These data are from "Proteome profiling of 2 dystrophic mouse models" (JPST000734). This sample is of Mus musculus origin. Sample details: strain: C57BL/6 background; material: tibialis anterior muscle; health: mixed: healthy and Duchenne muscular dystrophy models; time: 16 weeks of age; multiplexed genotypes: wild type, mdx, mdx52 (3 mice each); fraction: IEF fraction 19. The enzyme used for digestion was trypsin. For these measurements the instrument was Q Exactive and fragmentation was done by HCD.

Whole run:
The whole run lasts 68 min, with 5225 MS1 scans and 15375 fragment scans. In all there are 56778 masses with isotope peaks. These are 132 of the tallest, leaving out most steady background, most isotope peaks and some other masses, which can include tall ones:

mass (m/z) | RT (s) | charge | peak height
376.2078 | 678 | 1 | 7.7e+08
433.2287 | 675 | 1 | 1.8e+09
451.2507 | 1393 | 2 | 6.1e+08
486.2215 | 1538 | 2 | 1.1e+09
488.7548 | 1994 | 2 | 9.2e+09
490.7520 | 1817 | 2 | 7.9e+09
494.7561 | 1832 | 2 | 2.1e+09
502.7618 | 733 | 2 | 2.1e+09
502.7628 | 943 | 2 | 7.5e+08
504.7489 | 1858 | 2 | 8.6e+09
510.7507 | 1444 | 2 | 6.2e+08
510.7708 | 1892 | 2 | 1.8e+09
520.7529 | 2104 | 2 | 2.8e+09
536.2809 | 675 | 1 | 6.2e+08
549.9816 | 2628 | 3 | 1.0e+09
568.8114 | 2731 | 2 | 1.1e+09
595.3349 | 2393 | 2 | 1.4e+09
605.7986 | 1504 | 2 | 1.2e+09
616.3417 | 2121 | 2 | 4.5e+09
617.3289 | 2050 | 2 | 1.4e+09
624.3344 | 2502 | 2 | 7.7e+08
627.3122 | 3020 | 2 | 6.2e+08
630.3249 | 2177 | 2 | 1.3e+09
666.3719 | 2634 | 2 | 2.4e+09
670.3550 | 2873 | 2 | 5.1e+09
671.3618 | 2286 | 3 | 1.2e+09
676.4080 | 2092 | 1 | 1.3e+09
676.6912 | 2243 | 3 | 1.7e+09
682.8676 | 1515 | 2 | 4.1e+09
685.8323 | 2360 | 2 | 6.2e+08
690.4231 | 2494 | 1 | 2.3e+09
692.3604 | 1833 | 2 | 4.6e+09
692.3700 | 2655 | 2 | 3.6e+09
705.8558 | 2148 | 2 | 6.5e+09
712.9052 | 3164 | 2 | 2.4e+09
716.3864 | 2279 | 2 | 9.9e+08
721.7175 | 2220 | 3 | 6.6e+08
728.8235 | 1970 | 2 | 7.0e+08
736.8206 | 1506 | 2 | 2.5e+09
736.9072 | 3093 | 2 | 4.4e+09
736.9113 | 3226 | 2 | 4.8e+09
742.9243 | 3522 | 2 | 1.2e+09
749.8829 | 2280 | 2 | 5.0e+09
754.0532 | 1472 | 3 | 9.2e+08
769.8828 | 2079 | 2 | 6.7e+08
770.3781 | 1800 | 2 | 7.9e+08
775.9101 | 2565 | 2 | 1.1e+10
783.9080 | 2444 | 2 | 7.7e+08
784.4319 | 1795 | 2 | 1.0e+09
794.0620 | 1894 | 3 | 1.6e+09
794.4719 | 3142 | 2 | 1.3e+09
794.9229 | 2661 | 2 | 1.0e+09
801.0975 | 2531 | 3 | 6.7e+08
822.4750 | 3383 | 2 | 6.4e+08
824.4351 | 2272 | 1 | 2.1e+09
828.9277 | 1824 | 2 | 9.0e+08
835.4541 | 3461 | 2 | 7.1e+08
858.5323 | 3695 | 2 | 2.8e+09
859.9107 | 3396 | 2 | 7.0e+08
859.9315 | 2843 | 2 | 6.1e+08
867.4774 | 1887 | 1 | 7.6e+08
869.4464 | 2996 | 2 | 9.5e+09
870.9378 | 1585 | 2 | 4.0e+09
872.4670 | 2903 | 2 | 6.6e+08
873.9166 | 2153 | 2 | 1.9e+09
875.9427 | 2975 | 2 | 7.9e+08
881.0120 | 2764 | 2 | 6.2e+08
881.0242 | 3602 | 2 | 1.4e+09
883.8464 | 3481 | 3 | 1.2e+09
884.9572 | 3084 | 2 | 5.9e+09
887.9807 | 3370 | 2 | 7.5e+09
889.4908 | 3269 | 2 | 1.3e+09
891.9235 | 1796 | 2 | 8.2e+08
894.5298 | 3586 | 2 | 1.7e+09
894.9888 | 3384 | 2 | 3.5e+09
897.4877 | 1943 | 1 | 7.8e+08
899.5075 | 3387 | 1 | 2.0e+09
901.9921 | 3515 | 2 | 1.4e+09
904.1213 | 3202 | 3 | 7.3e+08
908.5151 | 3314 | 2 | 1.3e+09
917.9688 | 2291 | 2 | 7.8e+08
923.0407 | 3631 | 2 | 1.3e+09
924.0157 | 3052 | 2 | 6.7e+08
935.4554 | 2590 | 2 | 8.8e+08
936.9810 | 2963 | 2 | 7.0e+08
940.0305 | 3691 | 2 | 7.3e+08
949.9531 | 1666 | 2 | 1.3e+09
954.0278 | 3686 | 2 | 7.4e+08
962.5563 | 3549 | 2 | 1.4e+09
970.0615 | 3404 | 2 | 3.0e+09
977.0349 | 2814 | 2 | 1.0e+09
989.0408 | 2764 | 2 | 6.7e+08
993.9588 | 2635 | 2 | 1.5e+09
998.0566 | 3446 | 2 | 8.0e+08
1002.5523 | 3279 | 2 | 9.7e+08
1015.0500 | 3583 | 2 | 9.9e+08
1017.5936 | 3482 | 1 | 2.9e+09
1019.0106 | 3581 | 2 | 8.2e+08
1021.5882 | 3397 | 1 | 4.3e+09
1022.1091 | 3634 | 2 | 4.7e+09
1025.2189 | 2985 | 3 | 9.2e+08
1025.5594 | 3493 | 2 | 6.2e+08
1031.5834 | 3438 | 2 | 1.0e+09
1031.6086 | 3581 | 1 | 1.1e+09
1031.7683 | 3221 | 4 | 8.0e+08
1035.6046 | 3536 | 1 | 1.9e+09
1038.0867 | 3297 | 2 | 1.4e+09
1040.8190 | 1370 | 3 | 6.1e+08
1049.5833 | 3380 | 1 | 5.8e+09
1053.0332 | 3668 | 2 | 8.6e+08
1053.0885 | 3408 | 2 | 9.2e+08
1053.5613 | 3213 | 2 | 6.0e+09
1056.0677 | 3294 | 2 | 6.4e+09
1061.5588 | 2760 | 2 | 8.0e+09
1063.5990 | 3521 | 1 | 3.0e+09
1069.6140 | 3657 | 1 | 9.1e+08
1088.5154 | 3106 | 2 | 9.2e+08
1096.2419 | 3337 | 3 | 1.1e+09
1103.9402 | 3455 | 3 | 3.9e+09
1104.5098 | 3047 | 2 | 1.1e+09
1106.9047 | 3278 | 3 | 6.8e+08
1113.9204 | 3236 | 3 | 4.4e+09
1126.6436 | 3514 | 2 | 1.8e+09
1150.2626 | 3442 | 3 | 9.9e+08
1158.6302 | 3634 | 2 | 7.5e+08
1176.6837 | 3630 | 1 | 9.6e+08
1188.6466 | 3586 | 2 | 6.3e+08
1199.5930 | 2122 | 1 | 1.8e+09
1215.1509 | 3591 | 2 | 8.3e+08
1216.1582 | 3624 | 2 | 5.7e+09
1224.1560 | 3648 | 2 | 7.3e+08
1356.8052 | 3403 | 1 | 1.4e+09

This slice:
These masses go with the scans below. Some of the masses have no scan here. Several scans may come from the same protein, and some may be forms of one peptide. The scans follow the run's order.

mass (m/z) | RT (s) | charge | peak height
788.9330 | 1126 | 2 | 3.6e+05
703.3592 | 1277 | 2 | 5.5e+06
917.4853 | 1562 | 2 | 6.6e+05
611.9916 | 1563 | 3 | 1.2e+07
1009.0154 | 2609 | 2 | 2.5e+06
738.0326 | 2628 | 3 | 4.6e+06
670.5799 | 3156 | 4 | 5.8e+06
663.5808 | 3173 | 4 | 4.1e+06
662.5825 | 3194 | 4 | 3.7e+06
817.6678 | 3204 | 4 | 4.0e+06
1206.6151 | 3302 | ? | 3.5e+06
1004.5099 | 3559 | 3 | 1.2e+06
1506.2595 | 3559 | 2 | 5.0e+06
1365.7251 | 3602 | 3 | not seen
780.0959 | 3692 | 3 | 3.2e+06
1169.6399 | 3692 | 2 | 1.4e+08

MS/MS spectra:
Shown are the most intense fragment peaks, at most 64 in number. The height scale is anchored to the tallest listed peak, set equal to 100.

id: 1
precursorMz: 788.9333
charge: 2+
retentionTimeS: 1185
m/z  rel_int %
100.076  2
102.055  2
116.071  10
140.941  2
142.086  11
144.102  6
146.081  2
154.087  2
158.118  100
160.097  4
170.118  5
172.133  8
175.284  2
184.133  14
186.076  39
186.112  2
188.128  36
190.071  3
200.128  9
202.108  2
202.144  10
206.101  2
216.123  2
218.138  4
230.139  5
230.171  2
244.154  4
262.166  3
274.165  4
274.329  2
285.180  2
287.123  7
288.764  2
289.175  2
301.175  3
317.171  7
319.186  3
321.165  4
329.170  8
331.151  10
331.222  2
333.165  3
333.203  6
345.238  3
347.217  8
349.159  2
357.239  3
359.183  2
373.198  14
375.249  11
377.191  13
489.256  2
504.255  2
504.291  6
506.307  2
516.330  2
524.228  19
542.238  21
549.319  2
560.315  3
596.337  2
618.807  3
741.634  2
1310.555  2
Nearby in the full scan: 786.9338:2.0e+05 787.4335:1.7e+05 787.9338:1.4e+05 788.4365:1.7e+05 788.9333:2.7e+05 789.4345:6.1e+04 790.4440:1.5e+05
Annotated peaks: no ion series assigned
Best match: no reliable match

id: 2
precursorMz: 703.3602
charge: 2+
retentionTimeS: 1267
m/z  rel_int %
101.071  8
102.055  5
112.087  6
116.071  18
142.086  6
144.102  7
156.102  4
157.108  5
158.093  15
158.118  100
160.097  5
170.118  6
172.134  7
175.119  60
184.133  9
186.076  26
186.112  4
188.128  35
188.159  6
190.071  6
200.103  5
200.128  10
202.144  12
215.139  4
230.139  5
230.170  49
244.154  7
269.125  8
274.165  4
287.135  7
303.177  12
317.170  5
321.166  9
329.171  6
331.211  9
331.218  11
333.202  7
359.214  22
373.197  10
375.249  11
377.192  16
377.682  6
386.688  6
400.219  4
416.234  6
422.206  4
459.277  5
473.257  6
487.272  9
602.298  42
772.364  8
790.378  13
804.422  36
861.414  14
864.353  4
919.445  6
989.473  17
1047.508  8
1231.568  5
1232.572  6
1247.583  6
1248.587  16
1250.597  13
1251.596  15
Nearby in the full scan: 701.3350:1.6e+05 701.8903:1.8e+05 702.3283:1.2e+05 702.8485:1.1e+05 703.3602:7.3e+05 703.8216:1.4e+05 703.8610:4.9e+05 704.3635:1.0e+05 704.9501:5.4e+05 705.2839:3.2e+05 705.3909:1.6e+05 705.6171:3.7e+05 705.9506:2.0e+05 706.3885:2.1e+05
Annotated peaks: 101.071 is Q immonium; 102.055 is E immonium; 112.087 is R-NH3 immonium; 157.108 is y1-H2O; 158.093 is y1-NH3; 175.119 is y1; 230.170 is tag ion; 287.135 is y2-NH3; 331.218 is a1; 359.214 is b1; 400.219 is y3-NH3; 459.277 is a2; 487.272 is b2; 602.298 is b3; 772.364 is b5-H2O; 790.378 is b5; 804.422 is y7; 861.414 is b6; 919.445 is y8; 989.473 is b7; 1047.508 is y9
Best match: [TMT6plex]-EQDTSAQLER (confidence 75%)

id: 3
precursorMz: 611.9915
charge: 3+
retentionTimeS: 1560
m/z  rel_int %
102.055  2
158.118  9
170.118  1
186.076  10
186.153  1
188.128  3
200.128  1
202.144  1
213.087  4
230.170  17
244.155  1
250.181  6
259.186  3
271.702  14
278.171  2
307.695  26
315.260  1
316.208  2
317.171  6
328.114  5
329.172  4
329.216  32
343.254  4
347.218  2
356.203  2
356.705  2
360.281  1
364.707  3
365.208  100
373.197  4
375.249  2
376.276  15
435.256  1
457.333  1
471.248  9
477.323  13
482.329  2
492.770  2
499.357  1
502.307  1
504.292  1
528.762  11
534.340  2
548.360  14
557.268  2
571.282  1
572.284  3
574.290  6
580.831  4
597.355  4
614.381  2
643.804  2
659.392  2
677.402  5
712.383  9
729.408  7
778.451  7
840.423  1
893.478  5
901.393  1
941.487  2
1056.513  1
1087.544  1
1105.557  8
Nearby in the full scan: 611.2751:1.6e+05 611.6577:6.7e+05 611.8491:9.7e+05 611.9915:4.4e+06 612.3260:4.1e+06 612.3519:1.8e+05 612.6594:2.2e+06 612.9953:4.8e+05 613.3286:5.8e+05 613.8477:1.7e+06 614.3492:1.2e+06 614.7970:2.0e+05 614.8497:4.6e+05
Annotated peaks: 102.055 is E immonium; 213.087 is internal DP; 230.170 is tag ion; 250.181 is b2^2; 307.695 is b3^2; 315.260 is a1; 328.114 is internal DDP; 343.254 is b1; 356.203 is b4-H2O^2; 365.208 is b4^2; 376.276 is y1; 471.248 is b6^2; 477.323 is y2; 482.329 is b2-NH3; 499.357 is b2; 528.762 is b7^2; 548.360 is y3; 597.355 is b3-NH3; 614.381 is b3; 643.804 is b9^2; 659.392 is y4-H2O; 677.402 is y4; 712.383 is b4-NH3; 729.408 is b4; 778.451 is y5; 893.478 is y6; 941.487 is b6; 1056.513 is b7; 1087.544 is y8-H2O; 1105.557 is y8
Best match: [TMT6plex]-IRDDPDDTEATK[TMT6plex] (confidence 99%)

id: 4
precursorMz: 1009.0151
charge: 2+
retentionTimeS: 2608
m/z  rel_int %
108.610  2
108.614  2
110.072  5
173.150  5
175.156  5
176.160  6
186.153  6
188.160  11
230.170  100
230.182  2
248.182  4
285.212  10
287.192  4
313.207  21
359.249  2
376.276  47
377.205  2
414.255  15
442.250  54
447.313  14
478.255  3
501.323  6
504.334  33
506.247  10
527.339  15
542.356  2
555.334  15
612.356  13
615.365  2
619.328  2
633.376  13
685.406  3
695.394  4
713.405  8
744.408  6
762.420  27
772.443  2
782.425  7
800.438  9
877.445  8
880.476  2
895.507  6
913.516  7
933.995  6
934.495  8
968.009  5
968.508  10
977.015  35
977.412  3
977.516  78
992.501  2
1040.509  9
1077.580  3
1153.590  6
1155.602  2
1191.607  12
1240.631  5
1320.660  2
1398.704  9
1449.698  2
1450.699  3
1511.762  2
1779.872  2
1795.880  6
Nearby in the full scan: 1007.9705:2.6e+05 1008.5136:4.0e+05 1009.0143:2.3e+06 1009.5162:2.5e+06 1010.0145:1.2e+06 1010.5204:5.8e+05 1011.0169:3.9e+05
Annotated peaks: 230.170 is tag ion; 359.249 is y1-NH3; 376.276 is y1; 377.205 is b1; 442.250 is b2-CH4SO; 447.313 is y2; 478.255 is a2; 504.334 is y3; 506.247 is b2; 555.334 is b3-CH4SO; 612.356 is b4-CH4SO; 615.365 is y4-H2O; 619.328 is b3; 633.376 is y4; 713.405 is b5-CH4SO; 744.408 is y5-H2O; 762.420 is y5; 800.438 is b6-CH4SO; 877.445 is y6; 913.516 is b7-CH4SO; 977.015 is parent-CH4SO^2; 977.516 is b7; 1040.509 is y7; 1153.590 is y8; 1191.607 is b9-CH4SO; 1240.631 is y9; 1398.704 is y11; 1449.698 is b11-CH4SO; 1450.699 is b11-CH4SO isotope
Best match: [TMT6plex]-M[Oxidation]EIGTSLYDEEGAK[TMT6plex] (confidence 99%)

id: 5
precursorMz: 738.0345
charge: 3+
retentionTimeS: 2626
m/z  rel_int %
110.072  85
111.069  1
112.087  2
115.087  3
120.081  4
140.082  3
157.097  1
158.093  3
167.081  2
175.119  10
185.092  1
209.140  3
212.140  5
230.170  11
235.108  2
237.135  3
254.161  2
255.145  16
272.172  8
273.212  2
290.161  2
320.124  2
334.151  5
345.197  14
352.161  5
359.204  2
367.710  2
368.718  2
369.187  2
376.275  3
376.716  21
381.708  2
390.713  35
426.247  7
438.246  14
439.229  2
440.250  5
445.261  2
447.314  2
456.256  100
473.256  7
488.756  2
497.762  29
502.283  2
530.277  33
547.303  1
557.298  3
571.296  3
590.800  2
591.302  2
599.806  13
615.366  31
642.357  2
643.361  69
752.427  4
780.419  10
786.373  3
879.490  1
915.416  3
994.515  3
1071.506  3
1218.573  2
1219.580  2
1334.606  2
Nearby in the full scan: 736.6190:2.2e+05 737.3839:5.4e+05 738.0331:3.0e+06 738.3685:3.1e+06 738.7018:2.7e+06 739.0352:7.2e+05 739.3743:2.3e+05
Annotated peaks: 110.072 is H immonium; 112.087 is R-NH3 immonium; 120.081 is F immonium; 157.097 is internal GV; 158.093 is y1-NH3; 167.081 is internal PS-H2O; 175.119 is y1; 185.092 is internal PS; 209.140 is internal HV-CO; 230.170 is tag ion; 237.135 is internal HV; 254.161 is y2-H2O; 255.145 is y2-NH3; 272.172 is y2; 320.124 is internal DFG; 345.197 is b1; 352.161 is internal HVD; 359.204 is y3; 381.708 is b5-H2O^2; 390.713 is b5^2; 438.246 is y4-H2O; 439.229 is y4-NH3; 440.250 is b6^2; 445.261 is a2; 456.256 is y4; 473.256 is b2; 488.756 is b7-H2O^2; 497.762 is b7^2; 502.283 is a3; 530.277 is b3; 571.296 is b8^2; 590.800 is b9-H2O^2; 591.302 is b9-H2O^2 isotope; 599.806 is b9^2; 615.366 is a4; 643.361 is b4; 752.427 is a5; 780.419 is b5; 786.373 is y7; 879.490 is b6; 915.416 is y8; 994.515 is b7; 1071.506 is y10; 1218.573 is y11; 1219.580 is y11 isotope
Best match: [TMT6plex]-DQGLHVDFGVENTDPSPR (confidence 99%)

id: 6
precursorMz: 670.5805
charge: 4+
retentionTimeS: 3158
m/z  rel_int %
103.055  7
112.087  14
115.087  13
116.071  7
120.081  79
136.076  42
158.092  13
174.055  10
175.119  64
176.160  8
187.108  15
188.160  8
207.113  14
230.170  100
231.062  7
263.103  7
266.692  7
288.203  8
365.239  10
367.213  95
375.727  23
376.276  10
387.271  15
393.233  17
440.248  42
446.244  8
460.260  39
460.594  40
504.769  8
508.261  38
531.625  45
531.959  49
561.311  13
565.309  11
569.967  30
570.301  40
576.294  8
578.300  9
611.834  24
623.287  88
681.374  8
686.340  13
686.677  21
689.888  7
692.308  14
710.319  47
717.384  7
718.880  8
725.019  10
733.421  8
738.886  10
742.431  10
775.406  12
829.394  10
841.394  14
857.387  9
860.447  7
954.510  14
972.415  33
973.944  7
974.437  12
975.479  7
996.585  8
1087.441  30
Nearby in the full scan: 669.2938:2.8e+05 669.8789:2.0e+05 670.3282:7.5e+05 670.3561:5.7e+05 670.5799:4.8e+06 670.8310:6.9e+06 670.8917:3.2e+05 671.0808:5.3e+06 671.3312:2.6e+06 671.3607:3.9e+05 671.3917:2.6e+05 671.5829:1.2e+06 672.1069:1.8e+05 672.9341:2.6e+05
Annotated peaks: 112.087 is R-NH3 immonium; 120.081 is F immonium; 136.076 is Y immonium; 158.092 is y1-NH3; 175.119 is y1; 230.170 is tag ion; 231.062 is internal DD; 263.103 is internal FD; 266.692 is y2^2; 365.239 is a1; 367.213 is y3-NH3^2; 375.727 is y3^2; 393.233 is b1; 440.248 is y4^2; 460.260 is y8^3; 460.594 is y8^3 isotope; 504.769 is y5^2; 508.261 is b2; 531.625 is y10^3; 531.959 is y10^3 isotope; 561.311 is y6^2; 569.967 is y11^3; 570.301 is y11^3 isotope; 611.834 is y7^2; 623.287 is b3; 681.374 is y8-NH3^2; 686.340 is y14^3; 686.677 is y14^3 isotope; 689.888 is y8^2; 692.308 is b4-H2O; 710.319 is b4; 733.421 is y3-NH3; 738.886 is y9-NH3^2; 829.394 is a5; 857.387 is b5; 972.415 is b6; 1087.441 is b7
Best match: [TMT6plex]-YDDSFDDVDRTLEEW[Dioxidation]K[TMT6plex]R (confidence 90%)

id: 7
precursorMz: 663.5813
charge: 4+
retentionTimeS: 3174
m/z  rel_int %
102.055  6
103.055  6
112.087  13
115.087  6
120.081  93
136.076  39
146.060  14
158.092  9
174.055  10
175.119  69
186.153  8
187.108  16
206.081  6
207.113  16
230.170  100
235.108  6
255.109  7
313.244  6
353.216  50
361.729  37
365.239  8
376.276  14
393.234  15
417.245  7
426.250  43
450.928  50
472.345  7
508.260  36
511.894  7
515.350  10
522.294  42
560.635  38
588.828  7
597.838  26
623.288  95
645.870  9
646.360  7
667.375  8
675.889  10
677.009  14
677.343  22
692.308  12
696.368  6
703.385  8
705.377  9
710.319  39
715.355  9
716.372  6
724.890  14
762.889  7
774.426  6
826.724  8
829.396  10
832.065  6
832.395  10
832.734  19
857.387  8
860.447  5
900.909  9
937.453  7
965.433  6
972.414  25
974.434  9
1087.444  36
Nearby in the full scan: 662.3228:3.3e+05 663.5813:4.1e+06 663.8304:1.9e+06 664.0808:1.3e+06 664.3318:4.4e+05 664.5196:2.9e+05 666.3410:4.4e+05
Compared with scan 6, the neutral mass is about 28.00 Da lighter. Shared peaks include scan 6's b1, b2, b3, b4, b5, b6, b7 and y1. Moved by the same mass, divided by the ion's charge: that scan's y3^2 to 361.729, y4^2 to 426.250, y7^2 to 597.838, y8^2 to 675.889, y8^3 to 450.928.
Annotated peaks: 102.055 is E immonium; 112.087 is R-NH3 immonium; 120.081 is F immonium; 136.076 is Y immonium; 158.092 is y1-NH3; 175.119 is y1; 207.113 is internal SF-CO; 230.170 is tag ion; 235.108 is internal SF; 353.216 is y3-NH3^2; 361.729 is y3^2; 365.239 is a1; 393.234 is b1; 417.245 is y4-H2O^2; 426.250 is y4^2; 450.928 is y8^3; 508.260 is b2; 515.350 is y2-NH3; 522.294 is y10^3; 560.635 is y11^3; 588.828 is y7-H2O^2; 597.838 is y7^2; 623.288 is b3; 667.375 is y8-NH3^2; 675.889 is y8^2; 677.009 is y14^3; 677.343 is y14^3 isotope; 692.308 is b4-H2O; 710.319 is b4; 715.355 is y15^3; 724.890 is y9-NH3^2; 774.426 is y10-NH3^2; 829.396 is a5; 857.387 is b5; 900.909 is b13^2; 965.433 is b14^2; 972.414 is b6; 1087.444 is b7
Best match: [TMT6plex]-YDDSFDDVDRTLEEW[Trp->Kynurenin]K[TMT6plex]R (confidence 90%)

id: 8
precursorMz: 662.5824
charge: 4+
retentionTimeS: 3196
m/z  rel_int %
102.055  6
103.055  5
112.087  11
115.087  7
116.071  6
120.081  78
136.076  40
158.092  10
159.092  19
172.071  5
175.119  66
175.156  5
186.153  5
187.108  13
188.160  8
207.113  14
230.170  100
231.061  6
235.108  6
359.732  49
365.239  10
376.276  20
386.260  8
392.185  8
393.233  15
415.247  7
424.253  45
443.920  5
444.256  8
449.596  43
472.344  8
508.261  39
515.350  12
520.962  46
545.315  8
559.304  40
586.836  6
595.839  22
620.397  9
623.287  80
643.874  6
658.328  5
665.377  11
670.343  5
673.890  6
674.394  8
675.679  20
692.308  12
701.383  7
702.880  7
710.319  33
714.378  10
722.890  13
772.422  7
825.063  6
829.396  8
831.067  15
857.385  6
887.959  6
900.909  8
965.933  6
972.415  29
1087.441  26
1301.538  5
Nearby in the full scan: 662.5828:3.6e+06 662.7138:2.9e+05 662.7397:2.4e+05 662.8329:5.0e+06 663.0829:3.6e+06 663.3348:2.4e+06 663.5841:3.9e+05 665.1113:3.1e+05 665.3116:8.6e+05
Relative to scan 7, the neutral mass is about 4.00 Da lighter. Shared peaks include scan 7's b2, b3, b4, b5, b6, b7, b13^2 and y1. Moved by the same mass, divided by the ion's charge: that scan's y3^2 to 359.732, y4^2 to 424.253, y7^2 to 595.839, y8^2 to 673.890, y8^3 to 449.596.
Annotated peaks: 102.055 is E immonium; 112.087 is R-NH3 immonium; 120.081 is F immonium; 136.076 is Y immonium; 158.092 is y1-NH3; 159.092 is W immonium; 175.119 is y1; 207.113 is internal SF-CO; 230.170 is tag ion; 231.061 is internal DD; 235.108 is internal SF; 359.732 is y3^2; 365.239 is a1; 393.233 is b1; 415.247 is y4-H2O^2; 424.253 is y4^2; 449.596 is y8^3; 508.261 is b2; 515.350 is y2-NH3; 520.962 is y10^3; 545.315 is y6^2; 559.304 is y11^3; 586.836 is y7-H2O^2; 595.839 is y7^2; 623.287 is b3; 658.328 is parent-NH3^4; 665.377 is y8-NH3^2; 673.890 is y8^2; 674.394 is y8^2 isotope; 675.679 is y14^3; 692.308 is b4-H2O; 710.319 is b4; 722.890 is y9-NH3^2; 772.422 is y10-NH3^2; 825.063 is b16^3; 829.396 is a5; 857.385 is b5; 900.909 is b13^2; 972.415 is b6; 1087.441 is b7; 1301.538 is b9
Best match: [TMT6plex]-YDDSFDDVDRTLEEWK[TMT6plex]R (confidence 99%)

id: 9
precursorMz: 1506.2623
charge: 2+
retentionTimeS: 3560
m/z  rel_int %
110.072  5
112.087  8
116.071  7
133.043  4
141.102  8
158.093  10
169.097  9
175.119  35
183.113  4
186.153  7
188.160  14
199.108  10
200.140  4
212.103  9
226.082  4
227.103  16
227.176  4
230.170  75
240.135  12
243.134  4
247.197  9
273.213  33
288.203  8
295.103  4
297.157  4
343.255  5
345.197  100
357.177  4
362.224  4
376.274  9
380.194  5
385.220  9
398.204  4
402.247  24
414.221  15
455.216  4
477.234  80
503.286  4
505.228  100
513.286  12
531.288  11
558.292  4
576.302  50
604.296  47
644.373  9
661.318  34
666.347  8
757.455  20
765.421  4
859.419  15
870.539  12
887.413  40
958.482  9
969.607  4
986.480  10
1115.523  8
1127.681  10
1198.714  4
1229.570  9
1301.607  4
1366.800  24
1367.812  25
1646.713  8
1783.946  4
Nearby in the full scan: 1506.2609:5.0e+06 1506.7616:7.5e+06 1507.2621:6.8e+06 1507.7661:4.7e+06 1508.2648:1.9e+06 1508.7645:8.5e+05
Annotated peaks: 112.087 is R-NH3 immonium; 133.043 is C(cam) immonium; 141.102 is internal PA-CO; 158.093 is y1-NH3; 169.097 is internal PA; 175.119 is y1; 199.108 is internal PE-CO; 212.103 is internal NP; 227.103 is internal PE; 227.176 is internal IL; 230.170 is tag ion; 240.135 is internal PAA; 243.134 is internal LE; 288.203 is y2; 297.157 is internal PAAG; 345.197 is b1; 357.177 is internal LEN; 385.220 is y3-NH3; 398.204 is internal PAAGT; 402.247 is y3; 455.216 is internal PEVE; 477.234 is a2; 505.228 is b2; 531.288 is y4; 576.302 is a3; 604.296 is b3; 644.373 is y5; 661.318 is b4; 757.455 is y6; 859.419 is a6; 870.539 is y7; 887.413 is b6; 958.482 is a7; 969.607 is y8; 986.480 is b7; 1115.523 is b8; 1127.681 is y10; 1198.714 is y11; 1229.570 is b9; 1366.800 is y13; 1367.812 is y13 isotope
Best match: [TMT6plex]-DC[Carbamidomethyl]VGPEVENAC[Carbamidomethyl]ANPAAGTVILLENLR (confidence 99%)

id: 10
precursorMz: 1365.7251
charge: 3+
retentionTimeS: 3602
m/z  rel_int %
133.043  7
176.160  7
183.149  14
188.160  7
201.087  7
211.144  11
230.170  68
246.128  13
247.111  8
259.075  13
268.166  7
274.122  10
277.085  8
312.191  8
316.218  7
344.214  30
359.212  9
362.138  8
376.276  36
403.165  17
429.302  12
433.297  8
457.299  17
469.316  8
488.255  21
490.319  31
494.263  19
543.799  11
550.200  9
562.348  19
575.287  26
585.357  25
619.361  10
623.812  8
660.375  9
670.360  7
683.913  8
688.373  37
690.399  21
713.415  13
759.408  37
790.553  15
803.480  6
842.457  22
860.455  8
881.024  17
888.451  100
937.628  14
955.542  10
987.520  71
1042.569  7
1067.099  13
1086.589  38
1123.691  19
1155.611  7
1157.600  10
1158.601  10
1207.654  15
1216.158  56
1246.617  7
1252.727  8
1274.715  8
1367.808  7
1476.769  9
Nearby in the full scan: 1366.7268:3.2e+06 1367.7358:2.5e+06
Annotated peaks: 133.043 is C(cam) immonium; 183.149 is internal LP-CO; 201.087 is internal AE; 211.144 is internal LP; 230.170 is tag ion; 246.128 is internal C[Carbamidomethyl]L-CO; 247.111 is internal M[Oxidation]V; 259.075 is internal EM[Oxidation]-H2O; 274.122 is internal C[Carbamidomethyl]L; 277.085 is internal EM[Oxidation]; 312.191 is internal PLT; 359.212 is b1; 362.138 is internal M[Oxidation]VD; 376.276 is y1; 403.165 is internal C[Carbamidomethyl]LE; 469.316 is y4^2; 488.255 is b2; 550.200 is internal C[Carbamidomethyl]LEM[Oxidation]; 562.348 is y6^2; 575.287 is b3; 660.375 is a4; 670.360 is b4-H2O; 688.373 is b4; 759.408 is b5; 790.553 is y3; 860.455 is a6; 888.451 is b6; 937.628 is y4; 987.520 is b7; 1067.099 is y16^2; 1086.589 is b8; 1123.691 is y6; 1246.617 is b9; 1252.727 is y7
Best match: [TMT6plex]-EESLAEVVC[Carbamidomethyl]LEM[Oxidation]VDLPLTGAQAELEGEFGK[TMT6plex]K[TMT6plex] (confidence 99%)

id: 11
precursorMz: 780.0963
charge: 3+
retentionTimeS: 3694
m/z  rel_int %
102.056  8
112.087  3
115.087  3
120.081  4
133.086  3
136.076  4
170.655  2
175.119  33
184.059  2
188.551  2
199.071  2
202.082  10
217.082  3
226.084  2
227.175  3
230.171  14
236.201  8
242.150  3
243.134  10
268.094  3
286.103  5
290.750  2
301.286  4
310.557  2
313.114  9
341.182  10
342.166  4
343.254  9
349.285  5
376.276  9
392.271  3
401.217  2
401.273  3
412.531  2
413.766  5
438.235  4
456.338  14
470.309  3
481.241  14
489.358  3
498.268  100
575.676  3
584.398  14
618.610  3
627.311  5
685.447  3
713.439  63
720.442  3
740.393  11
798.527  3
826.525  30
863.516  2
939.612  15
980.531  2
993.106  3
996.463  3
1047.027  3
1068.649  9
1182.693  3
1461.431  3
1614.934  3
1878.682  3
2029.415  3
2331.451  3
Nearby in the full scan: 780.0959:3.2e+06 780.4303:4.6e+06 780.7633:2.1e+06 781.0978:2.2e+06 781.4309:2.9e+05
Annotated peaks: 102.056 is E immonium; 112.087 is R-NH3 immonium; 175.119 is y1; 199.071 is internal SE-H2O; 202.082 is internal NS; 217.082 is internal SE; 227.175 is internal IL; 230.171 is tag ion; 242.150 is internal LQ; 243.134 is internal EI; 343.254 is b1; 401.217 is y3; 456.338 is b2; 481.241 is y4-NH3; 498.268 is y4; 584.398 is b3; 627.311 is y5; 685.447 is a4; 713.439 is b4; 740.393 is y6; 798.527 is a5; 826.525 is b5; 939.612 is b6; 1068.649 is b7; 1182.693 is b8
Best match: [TMT6plex]-LLQEILENSESLLEPPER (confidence 99%)

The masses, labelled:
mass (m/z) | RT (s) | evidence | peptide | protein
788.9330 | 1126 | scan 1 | unknown | -
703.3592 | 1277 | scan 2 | [TMT6plex]-EQDTSAQLER (uncertain) | -
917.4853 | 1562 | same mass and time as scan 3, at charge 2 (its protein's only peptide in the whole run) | [TMT6plex]-IRDDPDDTEATK[TMT6plex] | Smox (rests on one peptide)
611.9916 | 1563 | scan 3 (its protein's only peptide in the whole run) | [TMT6plex]-IRDDPDDTEATK[TMT6plex] | Smox (rests on one peptide)
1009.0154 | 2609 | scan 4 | [TMT6plex]-M[Oxidation]EIGTSLYDEEGAK[TMT6plex] | Pgk1
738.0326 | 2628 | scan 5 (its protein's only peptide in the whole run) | [TMT6plex]-DQGLHVDFGVENTDPSPR | Smcr8 (rests on one peptide)
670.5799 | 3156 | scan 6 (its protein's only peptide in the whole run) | [TMT6plex]-YDDSFDDVDRTLEEW[Dioxidation]K[TMT6plex]R | Mapk12 (rests on one peptide)
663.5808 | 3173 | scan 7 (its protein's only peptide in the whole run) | [TMT6plex]-YDDSFDDVDRTLEEW[Trp->Kynurenin]K[TMT6plex]R | Mapk12 (rests on one peptide)
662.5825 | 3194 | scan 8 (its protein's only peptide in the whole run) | [TMT6plex]-YDDSFDDVDRTLEEWK[TMT6plex]R | Mapk12 (rests on one peptide)
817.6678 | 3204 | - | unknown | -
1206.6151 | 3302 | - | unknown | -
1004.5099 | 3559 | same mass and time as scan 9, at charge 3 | [TMT6plex]-DC[Carbamidomethyl]VGPEVENAC[Carbamidomethyl]ANPAAGTVILLENLR | Pgk1
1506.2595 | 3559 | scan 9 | [TMT6plex]-DC[Carbamidomethyl]VGPEVENAC[Carbamidomethyl]ANPAAGTVILLENLR | Pgk1
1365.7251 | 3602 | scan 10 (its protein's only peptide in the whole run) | [TMT6plex]-EESLAEVVC[Carbamidomethyl]LEM[Oxidation]VDLPLTGAQAELEGEFGK[TMT6plex]K[TMT6plex] | Emc1 (rests on one peptide)
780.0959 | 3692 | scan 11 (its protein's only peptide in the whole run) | [TMT6plex]-LLQEILENSESLLEPPER | Jph2 (rests on one peptide)
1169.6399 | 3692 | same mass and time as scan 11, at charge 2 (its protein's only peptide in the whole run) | [TMT6plex]-LLQEILENSESLLEPPER | Jph2 (rests on one peptide)

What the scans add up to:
- Scans 4 and 9: 2 peptides of Phosphoglycerate kinase 1 (Pgk1, P09411). These scans cover residues 98-123 and 251-264 of its 417 residues.